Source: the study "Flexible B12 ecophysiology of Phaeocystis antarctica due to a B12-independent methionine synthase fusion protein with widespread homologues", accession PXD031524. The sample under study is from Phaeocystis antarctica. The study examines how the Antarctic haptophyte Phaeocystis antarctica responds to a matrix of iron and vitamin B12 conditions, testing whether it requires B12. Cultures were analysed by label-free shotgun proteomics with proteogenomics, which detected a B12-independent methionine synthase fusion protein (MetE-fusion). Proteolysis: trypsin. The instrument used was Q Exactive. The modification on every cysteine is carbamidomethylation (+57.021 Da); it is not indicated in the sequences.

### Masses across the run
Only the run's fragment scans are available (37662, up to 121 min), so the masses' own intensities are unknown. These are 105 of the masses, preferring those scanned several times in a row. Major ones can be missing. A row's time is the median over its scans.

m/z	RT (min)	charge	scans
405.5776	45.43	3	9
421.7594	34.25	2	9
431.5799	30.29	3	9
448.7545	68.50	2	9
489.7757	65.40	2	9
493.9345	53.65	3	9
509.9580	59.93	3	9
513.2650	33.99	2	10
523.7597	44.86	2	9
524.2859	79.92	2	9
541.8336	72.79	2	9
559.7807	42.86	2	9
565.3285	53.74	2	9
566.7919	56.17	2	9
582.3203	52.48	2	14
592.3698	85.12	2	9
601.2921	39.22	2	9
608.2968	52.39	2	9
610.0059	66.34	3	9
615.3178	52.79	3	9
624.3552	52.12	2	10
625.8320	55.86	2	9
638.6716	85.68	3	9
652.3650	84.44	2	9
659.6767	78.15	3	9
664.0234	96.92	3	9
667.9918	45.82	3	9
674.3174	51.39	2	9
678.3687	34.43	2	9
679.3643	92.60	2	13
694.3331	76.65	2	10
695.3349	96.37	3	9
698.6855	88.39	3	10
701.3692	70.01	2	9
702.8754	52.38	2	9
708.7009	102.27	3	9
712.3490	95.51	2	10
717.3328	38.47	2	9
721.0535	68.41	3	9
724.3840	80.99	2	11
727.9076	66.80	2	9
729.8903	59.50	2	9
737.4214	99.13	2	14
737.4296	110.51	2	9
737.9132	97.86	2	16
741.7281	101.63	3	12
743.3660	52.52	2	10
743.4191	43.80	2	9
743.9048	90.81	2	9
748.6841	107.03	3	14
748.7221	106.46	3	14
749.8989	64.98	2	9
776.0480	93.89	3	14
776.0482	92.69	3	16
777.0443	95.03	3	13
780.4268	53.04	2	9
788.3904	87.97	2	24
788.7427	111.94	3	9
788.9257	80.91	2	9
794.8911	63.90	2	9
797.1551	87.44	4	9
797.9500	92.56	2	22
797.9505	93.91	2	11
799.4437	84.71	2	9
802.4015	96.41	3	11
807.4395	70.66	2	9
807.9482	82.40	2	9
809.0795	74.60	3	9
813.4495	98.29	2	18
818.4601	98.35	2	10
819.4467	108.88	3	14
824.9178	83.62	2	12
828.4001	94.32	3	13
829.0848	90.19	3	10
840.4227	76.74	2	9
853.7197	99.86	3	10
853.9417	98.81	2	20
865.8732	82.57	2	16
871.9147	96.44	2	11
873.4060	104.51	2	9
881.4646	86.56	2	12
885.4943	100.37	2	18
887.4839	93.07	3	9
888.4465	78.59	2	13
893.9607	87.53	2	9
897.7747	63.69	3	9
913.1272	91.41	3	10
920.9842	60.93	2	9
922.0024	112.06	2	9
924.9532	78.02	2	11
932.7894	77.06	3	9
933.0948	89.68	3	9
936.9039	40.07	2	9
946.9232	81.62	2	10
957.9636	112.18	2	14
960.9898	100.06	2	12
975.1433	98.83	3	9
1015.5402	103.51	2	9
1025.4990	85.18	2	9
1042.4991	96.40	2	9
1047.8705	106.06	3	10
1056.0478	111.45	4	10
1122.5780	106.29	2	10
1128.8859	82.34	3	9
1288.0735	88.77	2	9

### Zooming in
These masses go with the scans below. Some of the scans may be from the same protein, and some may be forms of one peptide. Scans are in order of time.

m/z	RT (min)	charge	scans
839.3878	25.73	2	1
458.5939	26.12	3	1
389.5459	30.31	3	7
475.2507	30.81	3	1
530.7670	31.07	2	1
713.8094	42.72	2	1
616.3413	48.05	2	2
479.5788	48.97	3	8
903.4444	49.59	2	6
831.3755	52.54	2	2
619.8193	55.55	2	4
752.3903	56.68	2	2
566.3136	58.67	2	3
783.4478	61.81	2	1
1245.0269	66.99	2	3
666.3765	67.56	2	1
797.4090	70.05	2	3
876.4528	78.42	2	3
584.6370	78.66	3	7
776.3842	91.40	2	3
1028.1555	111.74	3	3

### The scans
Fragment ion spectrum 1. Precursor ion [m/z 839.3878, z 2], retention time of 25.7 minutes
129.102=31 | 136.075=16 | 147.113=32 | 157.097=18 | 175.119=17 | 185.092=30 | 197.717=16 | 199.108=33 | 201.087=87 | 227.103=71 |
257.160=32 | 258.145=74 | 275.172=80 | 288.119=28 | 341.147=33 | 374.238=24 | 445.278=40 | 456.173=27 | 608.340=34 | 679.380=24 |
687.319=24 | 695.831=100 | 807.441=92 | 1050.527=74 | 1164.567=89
Peak assignments:
695.831 y13²⁺
807.441 y8
1164.567 y11
201.087 b2
275.172 y2
258.145 y2-NH3
1050.527 y10
227.103 int. PE
445.278 y4
608.340 y5
341.147 int. PEN
199.108 int. PE-CO
147.113 y1
257.160 y2-H2O
129.102 y1-H2O
185.092 int. SP
288.119 b3
456.173 int. PEND
679.380 y6
687.319 y13-NH3²⁺
374.238 y3
157.097 int. SP-CO
136.075 immonium Y
Best match: AESPENDQGAAYAVQK
Estimated confidence: almost certain
Source protein: Peptide-methionine (R)-S-oxide reductase (PANT1444_LOCUS17685, A0A7S0HX79)

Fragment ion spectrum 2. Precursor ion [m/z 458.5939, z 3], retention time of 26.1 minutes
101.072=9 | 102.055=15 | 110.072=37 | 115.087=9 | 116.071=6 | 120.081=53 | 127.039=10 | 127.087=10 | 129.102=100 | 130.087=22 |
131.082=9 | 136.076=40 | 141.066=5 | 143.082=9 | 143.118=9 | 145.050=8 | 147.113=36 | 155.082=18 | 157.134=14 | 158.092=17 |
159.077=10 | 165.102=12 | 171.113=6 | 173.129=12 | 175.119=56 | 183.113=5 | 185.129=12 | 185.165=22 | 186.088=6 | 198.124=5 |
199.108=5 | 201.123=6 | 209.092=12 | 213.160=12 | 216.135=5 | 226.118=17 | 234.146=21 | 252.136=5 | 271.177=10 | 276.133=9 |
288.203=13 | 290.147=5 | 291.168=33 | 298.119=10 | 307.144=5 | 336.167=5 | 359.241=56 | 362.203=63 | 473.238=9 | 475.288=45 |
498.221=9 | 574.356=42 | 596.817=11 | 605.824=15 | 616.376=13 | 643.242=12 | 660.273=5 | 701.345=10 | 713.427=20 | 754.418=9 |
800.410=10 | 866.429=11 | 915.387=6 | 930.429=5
Peak assignments:
129.102 y1-H2O
362.203 y4
475.288 y5
574.356 y6
147.113 y1
291.168 y3
130.087 y1-NH3
234.146 y2
102.055 immonium E
605.824 b13-NH3²⁺
800.410 b8
701.345 b7
201.123 a2
216.135 y2-H2O
307.144 b6-NH3²⁺
Best match: IDKEGSAVVIAGSK
Estimated confidence: almost certain
Source protein: protein disulfide-isomerase (PANT1444_LOCUS1381, A0A7S0DY73)

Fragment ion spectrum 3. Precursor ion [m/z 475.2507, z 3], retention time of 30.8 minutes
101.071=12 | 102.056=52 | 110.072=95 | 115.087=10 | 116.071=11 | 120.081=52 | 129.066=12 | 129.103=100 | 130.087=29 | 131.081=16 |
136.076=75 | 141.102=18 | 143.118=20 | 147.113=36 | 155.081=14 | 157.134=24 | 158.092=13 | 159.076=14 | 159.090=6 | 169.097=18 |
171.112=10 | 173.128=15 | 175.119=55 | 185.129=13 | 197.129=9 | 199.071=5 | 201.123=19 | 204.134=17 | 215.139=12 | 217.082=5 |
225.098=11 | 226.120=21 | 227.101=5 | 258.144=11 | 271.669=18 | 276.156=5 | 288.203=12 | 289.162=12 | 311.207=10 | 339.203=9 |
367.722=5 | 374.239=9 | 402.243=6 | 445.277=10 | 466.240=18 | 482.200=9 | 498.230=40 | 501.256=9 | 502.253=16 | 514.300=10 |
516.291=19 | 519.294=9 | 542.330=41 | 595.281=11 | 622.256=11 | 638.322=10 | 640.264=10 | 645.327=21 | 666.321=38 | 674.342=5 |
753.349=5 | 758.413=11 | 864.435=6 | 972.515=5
Peak assignments:
175.119 y1
102.056 immonium E
498.230 b4
666.321 b6
645.327 y5
516.291 y4
158.092 y1-NH3
289.162 y2
595.281 b5
758.413 y6
638.322 a6
402.243 y3
Best match: RPEDPAIENLNR
Estimated confidence: almost certain
Source protein: Suppressor of forked domain-containing protein (PANT1444_LOCUS17322, A0A7S0HW82)
Probably co-isolated: GTDHAASLEPAGLGK (3+, m/z 475.24): y1 147.113, b2 159.076, y2 204.134, y4 374.239, y5 445.277, b5 482.200, y6 542.330, b7 640.264, b8 753.349

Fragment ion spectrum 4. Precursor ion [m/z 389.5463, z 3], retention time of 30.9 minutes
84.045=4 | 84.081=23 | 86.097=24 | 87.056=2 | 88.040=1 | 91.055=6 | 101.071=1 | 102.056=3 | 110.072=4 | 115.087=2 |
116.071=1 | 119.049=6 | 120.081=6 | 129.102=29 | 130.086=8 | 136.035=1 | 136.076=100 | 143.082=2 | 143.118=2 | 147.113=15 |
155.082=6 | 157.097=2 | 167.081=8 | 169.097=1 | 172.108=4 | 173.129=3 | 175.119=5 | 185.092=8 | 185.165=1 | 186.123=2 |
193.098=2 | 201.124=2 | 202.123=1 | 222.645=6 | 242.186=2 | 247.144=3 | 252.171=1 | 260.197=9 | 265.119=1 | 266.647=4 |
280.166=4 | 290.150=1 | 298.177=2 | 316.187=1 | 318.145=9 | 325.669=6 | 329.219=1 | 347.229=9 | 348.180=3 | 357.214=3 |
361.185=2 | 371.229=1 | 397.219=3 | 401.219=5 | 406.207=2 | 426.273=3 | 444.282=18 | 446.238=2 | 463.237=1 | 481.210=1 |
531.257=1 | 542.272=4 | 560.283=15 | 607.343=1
Peak assignments:
136.076 immonium Y
129.102 y1-H2O
86.097 immonium L/I
84.081 immonium K-NH3
444.282 y4
560.283 b6
147.113 y1
318.145 int. PGY
260.197 y2
347.229 y3
130.086 y1-NH3
185.092 int. PS
167.081 int. PS-H2O
222.645 y4²⁺
155.082 int. PG
280.166 int. PSL-H2O
542.272 b6-H2O
173.129 int. SL-CO
397.219 b5
426.273 y4-H2O
157.097 int. PS-CO
298.177 int. PSL
446.238 int. KPGY
87.056 a2
186.123 int. GK
242.186 y2-H2O
201.124 int. SL
329.219 y3-H2O
607.343 y5
481.210 int. PGYY
Best match: GGKPGYYPSLK
Estimated confidence: almost certain
Source protein: Chlorophyll a-b binding protein, chloroplastic (PANT1444_LOCUS7748, A0A7S0EGL1)

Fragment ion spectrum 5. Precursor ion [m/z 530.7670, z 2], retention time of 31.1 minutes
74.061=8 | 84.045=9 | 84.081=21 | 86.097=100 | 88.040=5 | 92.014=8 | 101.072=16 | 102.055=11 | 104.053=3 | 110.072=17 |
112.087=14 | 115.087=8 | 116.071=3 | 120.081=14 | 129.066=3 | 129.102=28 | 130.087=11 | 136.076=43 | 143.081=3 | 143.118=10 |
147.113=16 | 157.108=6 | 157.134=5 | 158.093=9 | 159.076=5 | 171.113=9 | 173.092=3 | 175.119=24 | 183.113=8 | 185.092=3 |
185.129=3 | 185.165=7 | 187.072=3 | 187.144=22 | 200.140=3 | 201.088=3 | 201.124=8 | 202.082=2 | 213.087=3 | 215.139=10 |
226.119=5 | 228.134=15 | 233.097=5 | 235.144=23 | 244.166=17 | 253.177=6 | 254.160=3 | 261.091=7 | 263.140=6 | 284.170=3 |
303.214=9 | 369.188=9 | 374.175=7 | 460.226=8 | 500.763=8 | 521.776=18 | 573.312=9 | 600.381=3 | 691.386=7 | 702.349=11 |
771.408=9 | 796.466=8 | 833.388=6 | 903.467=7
Peak assignments:
86.097 immonium L/I
175.119 y1
228.134 b2
112.087 immonium R-NH3
702.349 y6
102.055 immonium E
84.045 immonium E-H2O
158.093 y1-NH3
573.312 y5
460.226 y4
374.175 int. MEI
833.388 y7
157.108 y1-H2O
104.053 immonium M
200.140 a2
Best match: LNMEINNGR
Estimated confidence: almost certain
Source protein: Chlorophyll a-b binding protein, chloroplastic (PANT1444_LOCUS7748, A0A7S0EGL1)

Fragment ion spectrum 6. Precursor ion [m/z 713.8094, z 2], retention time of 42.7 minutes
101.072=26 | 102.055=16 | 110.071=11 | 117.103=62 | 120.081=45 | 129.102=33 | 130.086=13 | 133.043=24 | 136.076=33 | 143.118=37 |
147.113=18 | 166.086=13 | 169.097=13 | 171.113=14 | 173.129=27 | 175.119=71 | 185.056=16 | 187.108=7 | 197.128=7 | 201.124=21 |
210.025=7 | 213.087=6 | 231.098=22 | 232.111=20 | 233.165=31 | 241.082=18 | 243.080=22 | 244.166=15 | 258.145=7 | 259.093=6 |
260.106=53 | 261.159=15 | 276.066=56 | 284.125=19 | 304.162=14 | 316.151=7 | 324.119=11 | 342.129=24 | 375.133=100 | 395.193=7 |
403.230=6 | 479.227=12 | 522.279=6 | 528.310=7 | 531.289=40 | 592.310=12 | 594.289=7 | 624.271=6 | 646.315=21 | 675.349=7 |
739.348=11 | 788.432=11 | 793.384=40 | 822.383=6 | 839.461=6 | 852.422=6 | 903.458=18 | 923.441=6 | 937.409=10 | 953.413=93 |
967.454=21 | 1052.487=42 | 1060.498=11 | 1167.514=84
Peak assignments:
375.133 b3
953.413 y7
1167.514 y9
175.119 y1
276.066 int. CD
260.106 b2
120.081 immonium F
1052.487 y8
531.289 y4
793.384 y6
101.072 immonium Q
133.043 immonium C(cam)
646.315 y5
232.111 a2
102.055 immonium E
304.162 y2
403.230 y3
Best match: VCDVCFDQVER
Estimated confidence: almost certain
Source protein: HECT-type E3 ubiquitin transferase (PANT1444_LOCUS21541, A0A7S0NG53)

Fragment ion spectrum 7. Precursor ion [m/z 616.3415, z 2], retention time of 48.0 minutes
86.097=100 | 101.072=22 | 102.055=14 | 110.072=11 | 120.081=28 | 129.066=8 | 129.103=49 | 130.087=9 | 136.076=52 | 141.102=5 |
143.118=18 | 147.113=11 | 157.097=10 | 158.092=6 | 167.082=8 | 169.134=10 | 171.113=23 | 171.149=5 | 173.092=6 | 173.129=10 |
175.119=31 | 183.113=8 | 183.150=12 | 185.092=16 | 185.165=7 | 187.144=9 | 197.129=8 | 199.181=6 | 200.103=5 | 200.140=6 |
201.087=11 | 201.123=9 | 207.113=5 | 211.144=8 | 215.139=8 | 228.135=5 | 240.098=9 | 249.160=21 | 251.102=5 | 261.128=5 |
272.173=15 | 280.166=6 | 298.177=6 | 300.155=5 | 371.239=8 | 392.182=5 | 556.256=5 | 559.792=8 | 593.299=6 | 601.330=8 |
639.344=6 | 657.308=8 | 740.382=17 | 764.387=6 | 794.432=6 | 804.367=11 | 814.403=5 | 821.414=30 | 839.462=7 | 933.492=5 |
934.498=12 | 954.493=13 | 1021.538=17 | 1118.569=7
Peak assignments:
86.097 immonium L/I
136.076 immonium Y
175.119 y1
821.414 y7
1021.538 y9
102.055 immonium E
183.150 a2
934.498 y8
371.239 y3
601.330 y5
559.792 y10²⁺
211.144 b2
1118.569 y10
280.166 b3-H2O
158.092 y1-NH3
298.177 b3
764.387 y6
Best match: IPSIGYTEPVR
Estimated confidence: almost certain
Source protein: HECT-type E3 ubiquitin transferase (PANT1444_LOCUS21541, A0A7S0NG53)

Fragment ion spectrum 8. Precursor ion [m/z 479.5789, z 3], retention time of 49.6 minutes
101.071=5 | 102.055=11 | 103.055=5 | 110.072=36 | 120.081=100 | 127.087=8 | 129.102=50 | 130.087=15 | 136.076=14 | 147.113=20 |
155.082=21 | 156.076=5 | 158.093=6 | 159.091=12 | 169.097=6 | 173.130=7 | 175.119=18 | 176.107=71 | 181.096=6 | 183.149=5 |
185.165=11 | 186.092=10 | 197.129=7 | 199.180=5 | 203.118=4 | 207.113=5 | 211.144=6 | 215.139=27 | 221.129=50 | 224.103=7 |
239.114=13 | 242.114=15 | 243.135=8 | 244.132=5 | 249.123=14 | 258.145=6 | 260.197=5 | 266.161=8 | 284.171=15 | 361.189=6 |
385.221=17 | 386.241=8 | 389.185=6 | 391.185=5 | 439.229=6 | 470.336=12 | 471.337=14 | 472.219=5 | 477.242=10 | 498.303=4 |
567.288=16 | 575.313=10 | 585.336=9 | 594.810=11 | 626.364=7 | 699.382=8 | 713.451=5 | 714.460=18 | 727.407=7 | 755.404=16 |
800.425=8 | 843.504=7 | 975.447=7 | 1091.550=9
Peak assignments: none
Best match: no reliable match

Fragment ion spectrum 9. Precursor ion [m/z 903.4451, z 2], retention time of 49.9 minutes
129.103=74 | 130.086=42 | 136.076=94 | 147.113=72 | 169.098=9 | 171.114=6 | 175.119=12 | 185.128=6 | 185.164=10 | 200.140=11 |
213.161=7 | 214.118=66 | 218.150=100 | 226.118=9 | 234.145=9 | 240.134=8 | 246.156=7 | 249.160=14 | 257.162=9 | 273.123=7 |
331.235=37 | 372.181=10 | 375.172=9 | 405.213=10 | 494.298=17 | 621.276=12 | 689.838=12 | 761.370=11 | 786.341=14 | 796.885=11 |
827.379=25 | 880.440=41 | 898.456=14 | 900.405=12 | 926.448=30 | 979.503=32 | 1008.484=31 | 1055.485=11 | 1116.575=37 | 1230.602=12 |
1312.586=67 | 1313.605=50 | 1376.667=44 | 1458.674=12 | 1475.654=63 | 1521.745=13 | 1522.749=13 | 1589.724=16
Peak assignments: none
Best match: unidentified

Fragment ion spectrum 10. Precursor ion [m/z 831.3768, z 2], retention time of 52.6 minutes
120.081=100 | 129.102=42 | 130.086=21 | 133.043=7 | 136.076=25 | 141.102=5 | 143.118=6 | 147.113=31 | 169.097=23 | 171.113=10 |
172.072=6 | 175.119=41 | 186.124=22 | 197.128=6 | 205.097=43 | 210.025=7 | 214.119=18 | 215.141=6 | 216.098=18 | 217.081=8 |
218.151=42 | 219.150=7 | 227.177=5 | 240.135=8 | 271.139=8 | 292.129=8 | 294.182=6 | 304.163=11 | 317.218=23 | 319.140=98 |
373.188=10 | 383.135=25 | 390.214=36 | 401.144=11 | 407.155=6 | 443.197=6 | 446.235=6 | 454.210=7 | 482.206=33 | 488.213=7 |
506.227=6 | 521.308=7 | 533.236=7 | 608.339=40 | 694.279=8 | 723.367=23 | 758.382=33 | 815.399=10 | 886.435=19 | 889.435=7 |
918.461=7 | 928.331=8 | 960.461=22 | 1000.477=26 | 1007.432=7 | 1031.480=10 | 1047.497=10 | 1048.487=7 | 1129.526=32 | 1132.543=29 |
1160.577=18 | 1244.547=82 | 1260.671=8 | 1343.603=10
Peak assignments:
120.081 immonium F
319.140 b3
1244.547 y11
205.097 b2
218.151 y2
129.102 y1-H2O
608.339 y6
1129.526 y10
147.113 y1
1000.477 y9
136.076 immonium Y
723.367 y7
317.218 y3
186.124 int. NV-CO
130.086 y1-NH3
886.435 y8
214.119 int. NV
171.113 int. VA
1343.603 y12
271.139 int. GNV
292.129 int. SGF
533.236 b5
521.308 y5
143.118 int. VA-CO
407.155 int. ENY
172.072 int. GN
Best match: FGNVDENYDSGFVAK
Estimated confidence: almost certain
Source protein: Uncharacterized protein (PANT1444_LOCUS5053, A0A7S0E908)

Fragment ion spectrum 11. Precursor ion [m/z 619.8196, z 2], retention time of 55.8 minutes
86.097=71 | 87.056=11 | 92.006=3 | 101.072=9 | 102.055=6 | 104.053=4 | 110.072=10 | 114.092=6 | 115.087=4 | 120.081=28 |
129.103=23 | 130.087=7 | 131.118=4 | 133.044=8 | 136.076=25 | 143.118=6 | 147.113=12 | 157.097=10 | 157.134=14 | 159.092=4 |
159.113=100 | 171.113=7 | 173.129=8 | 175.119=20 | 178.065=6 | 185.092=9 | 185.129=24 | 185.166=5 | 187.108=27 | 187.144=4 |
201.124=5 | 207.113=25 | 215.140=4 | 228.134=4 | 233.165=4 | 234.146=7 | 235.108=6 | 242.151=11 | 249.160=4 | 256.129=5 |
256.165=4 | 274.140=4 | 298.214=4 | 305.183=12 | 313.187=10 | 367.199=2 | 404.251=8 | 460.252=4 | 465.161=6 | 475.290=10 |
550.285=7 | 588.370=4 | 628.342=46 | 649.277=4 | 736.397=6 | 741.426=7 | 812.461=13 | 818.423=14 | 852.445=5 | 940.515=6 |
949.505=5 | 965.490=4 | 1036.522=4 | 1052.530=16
Peak assignments:
159.113 a2
86.097 immonium L/I
120.081 immonium F
187.108 b2
207.113 int. SF-CO
185.129 int. IA
129.103 y1-H2O
1052.530 y10
157.134 int. IA-CO
818.423 y8
305.183 y3
147.113 y1
242.151 int. AVA
475.290 y5
404.251 y4
171.113 int. AV
234.146 y2
130.087 y1-NH3
235.108 int. SF
465.161 int. SFDD
143.118 int. AV-CO
256.129 b3-H2O
965.490 y9
274.140 b3
588.370 y6
Best match: SVSFDDIAVASK
Estimated confidence: almost certain
Source protein: PCI domain-containing protein (PANT1444_LOCUS17592, A0A7S0HX07)

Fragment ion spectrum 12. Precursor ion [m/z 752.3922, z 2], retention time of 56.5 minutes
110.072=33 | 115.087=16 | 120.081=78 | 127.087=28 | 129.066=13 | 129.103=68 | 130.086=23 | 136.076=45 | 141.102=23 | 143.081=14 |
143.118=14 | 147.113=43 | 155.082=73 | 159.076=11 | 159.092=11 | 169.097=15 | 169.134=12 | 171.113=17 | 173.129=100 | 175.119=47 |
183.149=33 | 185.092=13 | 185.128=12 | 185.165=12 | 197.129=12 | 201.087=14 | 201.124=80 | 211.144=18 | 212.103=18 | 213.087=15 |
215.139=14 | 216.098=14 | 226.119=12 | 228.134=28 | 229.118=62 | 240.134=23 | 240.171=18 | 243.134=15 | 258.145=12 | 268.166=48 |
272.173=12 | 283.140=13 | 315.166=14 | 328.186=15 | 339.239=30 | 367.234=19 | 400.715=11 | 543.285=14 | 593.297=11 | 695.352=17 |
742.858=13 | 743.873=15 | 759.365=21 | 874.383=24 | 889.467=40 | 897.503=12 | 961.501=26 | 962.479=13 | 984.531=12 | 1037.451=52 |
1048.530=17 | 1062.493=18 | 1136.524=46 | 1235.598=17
Peak assignments:
201.124 a2
129.103 y1-H2O
229.118 b2
147.113 y1
961.501 y9
130.086 y1-NH3
1048.530 y10
328.186 b3
743.873 precursor-NH3²⁺
315.166 y3-H2O
897.503 y9-CH4SO
984.531 y10-CH4SO
593.297 y5
Best match: DIVQSPSAIIM(ox)EGK
Estimated confidence: highly likely
Source protein: Uncharacterized protein (PANT1444_LOCUS5053, A0A7S0E908)

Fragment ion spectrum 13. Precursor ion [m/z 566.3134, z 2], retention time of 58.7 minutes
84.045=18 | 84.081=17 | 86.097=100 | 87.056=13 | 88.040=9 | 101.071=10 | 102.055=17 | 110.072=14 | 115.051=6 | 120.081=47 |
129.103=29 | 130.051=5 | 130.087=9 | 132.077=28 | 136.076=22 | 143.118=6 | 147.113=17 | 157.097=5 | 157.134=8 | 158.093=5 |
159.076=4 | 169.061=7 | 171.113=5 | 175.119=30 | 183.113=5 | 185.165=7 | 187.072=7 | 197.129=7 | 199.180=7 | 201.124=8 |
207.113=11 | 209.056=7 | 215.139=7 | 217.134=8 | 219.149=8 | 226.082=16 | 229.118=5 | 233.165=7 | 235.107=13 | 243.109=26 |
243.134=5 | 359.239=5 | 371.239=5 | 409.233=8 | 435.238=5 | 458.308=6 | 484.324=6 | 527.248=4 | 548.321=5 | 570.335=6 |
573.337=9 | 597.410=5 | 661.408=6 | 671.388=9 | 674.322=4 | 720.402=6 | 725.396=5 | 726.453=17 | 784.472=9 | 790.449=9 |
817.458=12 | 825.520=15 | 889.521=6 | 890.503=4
Peak assignments:
86.097 immonium L/I
175.119 y1
243.109 b2
84.045 immonium E-H2O
102.055 immonium E
726.453 y6-CH4SO
226.082 b2-NH3
825.520 y7-CH4SO
87.056 a1
101.071 immonium Q
790.449 y6
661.408 y5
889.521 y7
484.324 y4-CH4SO
597.410 y5-CH4SO
371.239 y3-CH4SO
548.321 y4
435.238 y3
158.093 y1-NH3
Best match: NQVELLLM(ox)R
Estimated confidence: almost certain
Source protein: PCI domain-containing protein (PANT1444_LOCUS17592, A0A7S0HX07)

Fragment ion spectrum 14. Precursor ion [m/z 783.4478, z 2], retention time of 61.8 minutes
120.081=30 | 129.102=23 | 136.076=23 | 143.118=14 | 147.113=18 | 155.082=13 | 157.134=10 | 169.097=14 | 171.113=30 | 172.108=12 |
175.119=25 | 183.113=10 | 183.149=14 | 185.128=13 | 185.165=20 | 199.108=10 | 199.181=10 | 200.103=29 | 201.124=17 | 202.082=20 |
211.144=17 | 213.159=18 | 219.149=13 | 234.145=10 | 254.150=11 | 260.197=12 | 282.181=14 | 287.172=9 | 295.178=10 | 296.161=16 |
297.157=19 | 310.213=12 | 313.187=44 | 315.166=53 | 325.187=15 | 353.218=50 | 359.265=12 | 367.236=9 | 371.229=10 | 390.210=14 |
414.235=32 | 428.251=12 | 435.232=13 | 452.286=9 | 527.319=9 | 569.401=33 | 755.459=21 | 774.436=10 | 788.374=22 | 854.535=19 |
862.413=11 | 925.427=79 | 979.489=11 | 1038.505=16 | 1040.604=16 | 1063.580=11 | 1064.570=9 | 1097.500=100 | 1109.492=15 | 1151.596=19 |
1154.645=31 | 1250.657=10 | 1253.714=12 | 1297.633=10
Peak assignments:
313.187 b3
569.401 y5
1154.645 y11
200.103 b2
129.102 y1-H2O
854.535 y8
147.113 y1
296.161 b3-NH3
1040.604 y10
1253.714 y12
172.108 a2
310.213 int. PIV
260.197 y2
359.265 y3
979.489 b10-H2O
295.178 b3-H2O
774.436 precursor-H2O²⁺
Best match: QALVNGEVGEPIVIK
Estimated confidence: almost certain
Source protein: GFO/IDH/MocA-like oxidoreductase domain-containing protein (PANT1444_LOCUS14755, A0A7S0EYW3)
Probably co-isolated: NSLVLIPSENYTSK (2+, m/z 782.92): b2 202.082, y2 234.145, b3 315.166, b4 414.235, b5 527.319, y8 925.427, y9 1038.505, y10 1151.596, y11 1250.657

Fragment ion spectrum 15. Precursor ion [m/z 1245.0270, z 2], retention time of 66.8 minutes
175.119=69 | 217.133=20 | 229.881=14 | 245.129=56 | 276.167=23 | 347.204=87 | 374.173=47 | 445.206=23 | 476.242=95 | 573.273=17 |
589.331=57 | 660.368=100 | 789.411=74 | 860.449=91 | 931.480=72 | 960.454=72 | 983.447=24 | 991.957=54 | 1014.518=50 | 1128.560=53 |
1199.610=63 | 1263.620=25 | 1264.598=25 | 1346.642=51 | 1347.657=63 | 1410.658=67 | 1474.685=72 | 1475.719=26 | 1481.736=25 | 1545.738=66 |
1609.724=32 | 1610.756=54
Peak assignments:
660.368 y6
476.242 y4
860.449 y8
347.204 y3
789.411 y7
931.480 y9
175.119 y1
1410.658 y13
1545.738 y15-CH4SO
1199.610 y12-CH4SO
589.331 y5
245.129 int. PF
991.957 y18²⁺
1128.560 y11-CH4SO
1346.642 y13-CH4SO
1014.518 y10-CH4SO
374.173 int. PFE
1609.724 y15
1263.620 y12
983.447 y18-NH3²⁺
276.167 y2
445.206 int. PFEA
217.133 int. PF-CO
Best match: GDSCSPFEAQM(ox)ANM(ox)AAEALEATR
Estimated confidence: almost certain
Source protein: Gelsolin-like domain-containing protein (PANT1444_LOCUS3484, A0A7S0HCW5)

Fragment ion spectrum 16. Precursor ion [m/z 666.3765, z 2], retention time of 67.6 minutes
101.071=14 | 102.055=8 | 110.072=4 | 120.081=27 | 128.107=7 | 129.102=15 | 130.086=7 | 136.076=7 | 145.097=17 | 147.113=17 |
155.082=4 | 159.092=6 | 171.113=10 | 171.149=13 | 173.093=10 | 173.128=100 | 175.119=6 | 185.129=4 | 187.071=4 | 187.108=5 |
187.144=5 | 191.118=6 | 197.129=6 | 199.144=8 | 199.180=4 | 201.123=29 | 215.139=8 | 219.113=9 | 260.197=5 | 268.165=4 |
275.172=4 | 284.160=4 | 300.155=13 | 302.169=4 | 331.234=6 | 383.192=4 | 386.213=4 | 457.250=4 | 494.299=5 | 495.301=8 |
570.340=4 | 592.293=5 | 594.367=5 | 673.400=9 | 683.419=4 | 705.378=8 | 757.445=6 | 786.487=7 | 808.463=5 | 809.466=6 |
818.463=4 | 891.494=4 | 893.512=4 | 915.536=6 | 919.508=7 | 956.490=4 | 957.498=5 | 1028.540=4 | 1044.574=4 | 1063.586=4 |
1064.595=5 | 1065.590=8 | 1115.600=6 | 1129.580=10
Peak assignments:
147.113 y1
129.102 y1-H2O
300.155 b3
171.113 b2
705.378 y7
102.055 immonium E
919.508 y9
130.086 y1-NH3
592.293 y6
187.108 y2-NH3
818.463 y8
275.172 y3
Best match: LGELTILTTDAGK
Estimated confidence: highly likely
Source protein: CRAL-TRIO domain-containing protein (PANT1444_LOCUS3549, A0A7S0HFD3)
Probably co-isolated: FAAEEISAQVLR (2+, m/z 667.36): y1 175.119, b2 219.113, y6 673.400, y7 786.487, y9 1044.574, y10 1115.600

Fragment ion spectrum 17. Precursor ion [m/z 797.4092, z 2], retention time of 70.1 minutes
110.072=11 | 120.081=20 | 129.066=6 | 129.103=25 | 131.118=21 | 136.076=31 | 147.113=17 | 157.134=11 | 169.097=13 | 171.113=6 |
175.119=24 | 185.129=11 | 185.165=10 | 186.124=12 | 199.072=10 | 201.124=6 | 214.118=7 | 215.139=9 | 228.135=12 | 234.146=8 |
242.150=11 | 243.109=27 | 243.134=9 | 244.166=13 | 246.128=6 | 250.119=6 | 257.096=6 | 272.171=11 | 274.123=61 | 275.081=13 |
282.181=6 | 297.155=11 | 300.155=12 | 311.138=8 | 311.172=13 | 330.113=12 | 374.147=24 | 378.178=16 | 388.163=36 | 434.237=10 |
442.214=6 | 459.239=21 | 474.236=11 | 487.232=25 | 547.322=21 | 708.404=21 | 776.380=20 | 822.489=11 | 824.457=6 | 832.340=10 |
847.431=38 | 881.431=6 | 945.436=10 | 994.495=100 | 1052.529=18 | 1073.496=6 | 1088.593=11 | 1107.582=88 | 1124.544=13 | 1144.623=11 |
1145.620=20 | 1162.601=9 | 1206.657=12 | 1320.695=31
Peak assignments:
994.495 y9
1107.582 y10
274.123 b2
847.431 y8
388.163 b3
1320.695 y12
487.232 b4
175.119 y1
374.147 int. CNV
547.322 y5
459.239 a4
120.081 immonium F
275.081 int. CN
1206.657 y11
186.124 int. NV-CO
434.237 y4
215.139 int. IT
214.118 int. NV
246.128 a2
Best match: LCNVIFANDITGTR
Estimated confidence: almost certain
Source protein: CRAL-TRIO domain-containing protein (PANT1444_LOCUS3549, A0A7S0HFD3)

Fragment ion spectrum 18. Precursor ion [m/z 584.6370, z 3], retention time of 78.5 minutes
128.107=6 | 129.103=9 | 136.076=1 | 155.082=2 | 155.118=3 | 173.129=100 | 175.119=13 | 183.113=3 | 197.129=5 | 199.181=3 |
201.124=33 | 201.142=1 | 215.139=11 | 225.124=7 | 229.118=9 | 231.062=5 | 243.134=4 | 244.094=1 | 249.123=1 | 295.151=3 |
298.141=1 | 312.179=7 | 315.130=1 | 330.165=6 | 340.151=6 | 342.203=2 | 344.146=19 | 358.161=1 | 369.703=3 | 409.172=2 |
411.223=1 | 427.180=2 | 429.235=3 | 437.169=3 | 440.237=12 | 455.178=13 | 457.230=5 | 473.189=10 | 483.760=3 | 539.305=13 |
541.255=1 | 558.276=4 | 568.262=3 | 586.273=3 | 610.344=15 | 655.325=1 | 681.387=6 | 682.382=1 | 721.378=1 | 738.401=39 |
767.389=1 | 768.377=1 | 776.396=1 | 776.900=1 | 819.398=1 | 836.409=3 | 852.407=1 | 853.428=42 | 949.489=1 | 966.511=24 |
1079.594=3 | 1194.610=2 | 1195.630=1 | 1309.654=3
Peak assignments:
173.129 a2
853.428 y8
738.401 y7
201.124 b2
966.511 y9
344.146 int. LDD
610.344 y5
175.119 y1
539.305 y4
440.237 y3
215.139 int. EL-CO
473.189 int. ELDD
229.118 int. VE
312.179 y2
225.124 int. EL-H2O
330.165 b3
340.151 int. ELD-H2O
681.387 y6
457.230 int. VELD
231.062 int. DD
558.276 b5
243.134 int. EL
369.703 y7²⁺
483.760 y9²⁺
183.113 b2-H2O
1309.654 y12
836.409 y8-NH3
295.151 y2-NH3
1079.594 y10
342.203 int. VEL
1194.610 y11
721.378 y7-NH3
315.130 int. DGAA
358.161 int. ELD
655.325 y12²⁺
776.900 y14²⁺ iso1
244.094 int. DGA
767.389 y14-H2O²⁺
768.377 b7-H2O
949.489 y9-NH3
776.396 y14²⁺
Best match: TVELDDLLDGAAVQHR
Estimated confidence: almost certain
Source protein: Gelsolin-like domain-containing protein (PANT1444_LOCUS3484, A0A7S0HCW5)

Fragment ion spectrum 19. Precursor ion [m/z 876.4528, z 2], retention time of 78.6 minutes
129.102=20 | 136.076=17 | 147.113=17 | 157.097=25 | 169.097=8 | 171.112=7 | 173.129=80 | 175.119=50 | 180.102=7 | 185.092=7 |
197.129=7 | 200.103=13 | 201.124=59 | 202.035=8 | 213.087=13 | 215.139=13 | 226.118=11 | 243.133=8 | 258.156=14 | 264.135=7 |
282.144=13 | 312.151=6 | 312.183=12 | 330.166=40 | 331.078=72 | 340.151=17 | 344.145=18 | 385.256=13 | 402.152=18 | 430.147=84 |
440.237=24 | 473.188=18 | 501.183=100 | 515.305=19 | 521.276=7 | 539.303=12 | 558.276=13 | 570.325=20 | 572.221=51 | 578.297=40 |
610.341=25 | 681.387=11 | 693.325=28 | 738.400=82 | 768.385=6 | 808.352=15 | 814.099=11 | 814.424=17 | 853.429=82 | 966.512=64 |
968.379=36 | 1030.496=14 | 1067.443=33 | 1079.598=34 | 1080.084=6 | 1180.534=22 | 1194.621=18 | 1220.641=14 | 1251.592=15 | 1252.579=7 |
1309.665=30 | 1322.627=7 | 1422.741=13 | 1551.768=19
Same neutral mass as scan 18, in a different charge state and at about the same time. Recurring here: that scan's y5, y6, y7, y8, y9, y10, y11 and y12.
Peak assignments:
853.429 y8
738.400 y7
173.129 a2
966.512 y9
201.124 b2
175.119 y1
330.166 b3
1079.598 y10
1309.665 y12
610.341 y5
440.237 y3
1551.768 y14
473.188 int. ELDD
344.145 int. LDD
1194.621 y11
215.139 int. EL-CO
558.276 b5
200.103 int. GAA
1422.741 y13
539.303 y4
312.183 y2
681.387 y6
243.133 int. EL
171.112 int. AV
768.385 b7-H2O
312.151 b3-H2O
Best match: TVELDDLLDGAAVQHR
Estimated confidence: almost certain
Source protein: Gelsolin-like domain-containing protein (PANT1444_LOCUS3484, A0A7S0HCW5)

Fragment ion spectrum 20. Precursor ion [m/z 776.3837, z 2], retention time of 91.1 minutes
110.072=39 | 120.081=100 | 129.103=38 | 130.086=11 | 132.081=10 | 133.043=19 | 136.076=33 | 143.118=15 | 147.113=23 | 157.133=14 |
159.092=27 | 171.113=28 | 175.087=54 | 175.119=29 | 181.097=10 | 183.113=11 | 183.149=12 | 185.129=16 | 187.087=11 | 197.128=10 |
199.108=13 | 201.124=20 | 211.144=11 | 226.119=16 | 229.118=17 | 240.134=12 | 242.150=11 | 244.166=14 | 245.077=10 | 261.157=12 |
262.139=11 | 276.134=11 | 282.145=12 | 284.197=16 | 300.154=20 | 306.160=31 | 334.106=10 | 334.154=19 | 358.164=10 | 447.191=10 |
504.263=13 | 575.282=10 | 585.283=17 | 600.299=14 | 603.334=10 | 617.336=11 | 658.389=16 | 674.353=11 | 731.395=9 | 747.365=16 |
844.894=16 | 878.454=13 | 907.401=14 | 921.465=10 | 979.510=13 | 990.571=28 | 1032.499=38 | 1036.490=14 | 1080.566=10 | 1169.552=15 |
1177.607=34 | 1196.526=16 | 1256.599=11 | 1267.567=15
Peak assignments: none
Best match: unknown
Some peaks fit a peptide that may have been co-isolated: NKIDEFCLEPTTFQVLEDK (3+, m/z 776.05): y1 147.113, y2 262.139, y4 504.263, b5 600.299, y5 603.334, y6 731.395, b6 747.365, b7 907.401, y8 979.510, y10 1177.607

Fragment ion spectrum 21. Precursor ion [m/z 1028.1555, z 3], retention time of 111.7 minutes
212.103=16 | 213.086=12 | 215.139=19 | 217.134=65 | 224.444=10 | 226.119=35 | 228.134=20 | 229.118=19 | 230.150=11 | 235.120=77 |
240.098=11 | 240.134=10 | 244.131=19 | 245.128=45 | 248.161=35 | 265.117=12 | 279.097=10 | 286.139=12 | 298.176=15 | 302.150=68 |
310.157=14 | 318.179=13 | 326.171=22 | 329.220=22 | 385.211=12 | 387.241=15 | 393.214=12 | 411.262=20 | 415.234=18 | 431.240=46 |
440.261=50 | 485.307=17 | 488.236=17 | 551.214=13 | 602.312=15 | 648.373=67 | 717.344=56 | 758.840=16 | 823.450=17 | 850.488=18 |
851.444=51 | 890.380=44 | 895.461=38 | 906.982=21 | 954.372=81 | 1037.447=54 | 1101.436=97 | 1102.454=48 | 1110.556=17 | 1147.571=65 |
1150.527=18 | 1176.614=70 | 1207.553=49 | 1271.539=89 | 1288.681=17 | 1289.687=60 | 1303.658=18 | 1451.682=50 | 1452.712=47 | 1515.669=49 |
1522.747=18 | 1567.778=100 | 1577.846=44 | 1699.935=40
Peak assignments:
1567.778 b14
1101.436 y9
1271.539 y11
954.372 y8
1176.614 b11
302.150 int. PFG
1289.687 b12
717.344 int. PLDLYD
1037.447 y9-CH4SO
851.444 b8
1451.682 y26-NH3²⁺
1207.553 y11-CH4SO
1515.669 y13
431.240 int. VPHP
248.161 y2
326.171 int. PLD
1150.527 y10-CH4SO
415.234 int. PFGL
488.236 y4-H2O
823.450 a8
551.214 y9²⁺
318.179 int. FGL
265.117 b2
230.150 y2-H2O
Best match: YTGVPHPVPLDLYDPFGLFGEM(ox)DEETK
Estimated confidence: highly likely
Source protein: Chlorophyll a-b binding protein, chloroplastic (PANT1444_LOCUS7748, A0A7S0EGL1)

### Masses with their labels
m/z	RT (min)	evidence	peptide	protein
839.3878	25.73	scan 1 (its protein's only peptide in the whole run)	AESPENDQGAAYAVQK	Peptide-methionine (R)-S-oxide reductase (A0A7S0HX79) (rests on one peptide)
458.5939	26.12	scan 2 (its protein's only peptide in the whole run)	IDKEGSAVVIAGSK	protein disulfide-isomerase (A0A7S0DY73) (rests on one peptide)
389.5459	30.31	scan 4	GGKPGYYPSLK	Chlorophyll a-b binding protein, chloroplastic (A0A7S0EGL1)
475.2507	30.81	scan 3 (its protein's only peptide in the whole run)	RPEDPAIENLNR	Suppressor of forked domain-containing protein (A0A7S0HW82) (rests on one peptide)
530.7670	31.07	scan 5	LNMEINNGR	Chlorophyll a-b binding protein, chloroplastic (A0A7S0EGL1)
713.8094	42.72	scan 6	VCDVCFDQVER	HECT-type E3 ubiquitin transferase (A0A7S0NG53)
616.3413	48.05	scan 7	IPSIGYTEPVR	HECT-type E3 ubiquitin transferase (A0A7S0NG53)
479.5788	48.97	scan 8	no label	-
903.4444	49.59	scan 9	no label	-
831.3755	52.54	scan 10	FGNVDENYDSGFVAK	Uncharacterized protein (A0A7S0E908)
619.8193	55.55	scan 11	SVSFDDIAVASK	PCI domain-containing protein (A0A7S0HX07)
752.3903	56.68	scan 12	DIVQSPSAIIM(ox)EGK	Uncharacterized protein (A0A7S0E908)
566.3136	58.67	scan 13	NQVELLLM(ox)R	PCI domain-containing protein (A0A7S0HX07)
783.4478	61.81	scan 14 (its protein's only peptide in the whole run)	QALVNGEVGEPIVIK	GFO/IDH/MocA-like oxidoreductase domain-containing protein (A0A7S0EYW3) (rests on one peptide)
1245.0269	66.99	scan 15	GDSCSPFEAQM(ox)ANM(ox)AAEALEATR	Gelsolin-like domain-containing protein (A0A7S0HCW5)
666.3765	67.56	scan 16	LGELTILTTDAGK	CRAL-TRIO domain-containing protein (A0A7S0HFD3)
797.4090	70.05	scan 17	LCNVIFANDITGTR	CRAL-TRIO domain-containing protein (A0A7S0HFD3)
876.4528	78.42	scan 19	TVELDDLLDGAAVQHR	Gelsolin-like domain-containing protein (A0A7S0HCW5)
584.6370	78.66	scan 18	TVELDDLLDGAAVQHR	Gelsolin-like domain-containing protein (A0A7S0HCW5)
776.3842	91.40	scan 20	no label	-
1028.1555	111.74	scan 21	YTGVPHPVPLDLYDPFGLFGEM(ox)DEETK	Chlorophyll a-b binding protein, chloroplastic (A0A7S0EGL1)

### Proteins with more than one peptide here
- Scans 4, 5 and 21: 3 peptides of Chlorophyll a-b binding protein, chloroplastic (PANT1444_LOCUS7748, A0A7S0EGL1). These scans cover residues 272-282, 287-313 and 317-325 of its 363 residues.
- Scans 6 and 7: 2 peptides of HECT-type E3 ubiquitin transferase (PANT1444_LOCUS21541, A0A7S0NG53). These scans cover residues 221-242 of its 463 residues.
- Scans 10 and 12: 2 peptides of Uncharacterized protein (PANT1444_LOCUS5053, A0A7S0E908). These scans cover residues 153-166 and 290-304 of its 389 residues.
- Scans 11 and 13: 2 peptides of PCI domain-containing protein (PANT1444_LOCUS17592, A0A7S0HX07). These scans cover residues 329-340 and 344-352 of its 416 residues.
- Scans 15, 18 and 19: 2 peptides of Gelsolin-like domain-containing protein (PANT1444_LOCUS3484, A0A7S0HCW5). These scans cover residues 124-139 and 220-242 of its 381 residues.
- Scans 16 and 17: 2 peptides of CRAL-TRIO domain-containing protein (PANT1444_LOCUS3549, A0A7S0HFD3). These scans cover residues 208-221 and 289-301 of its 324 residues.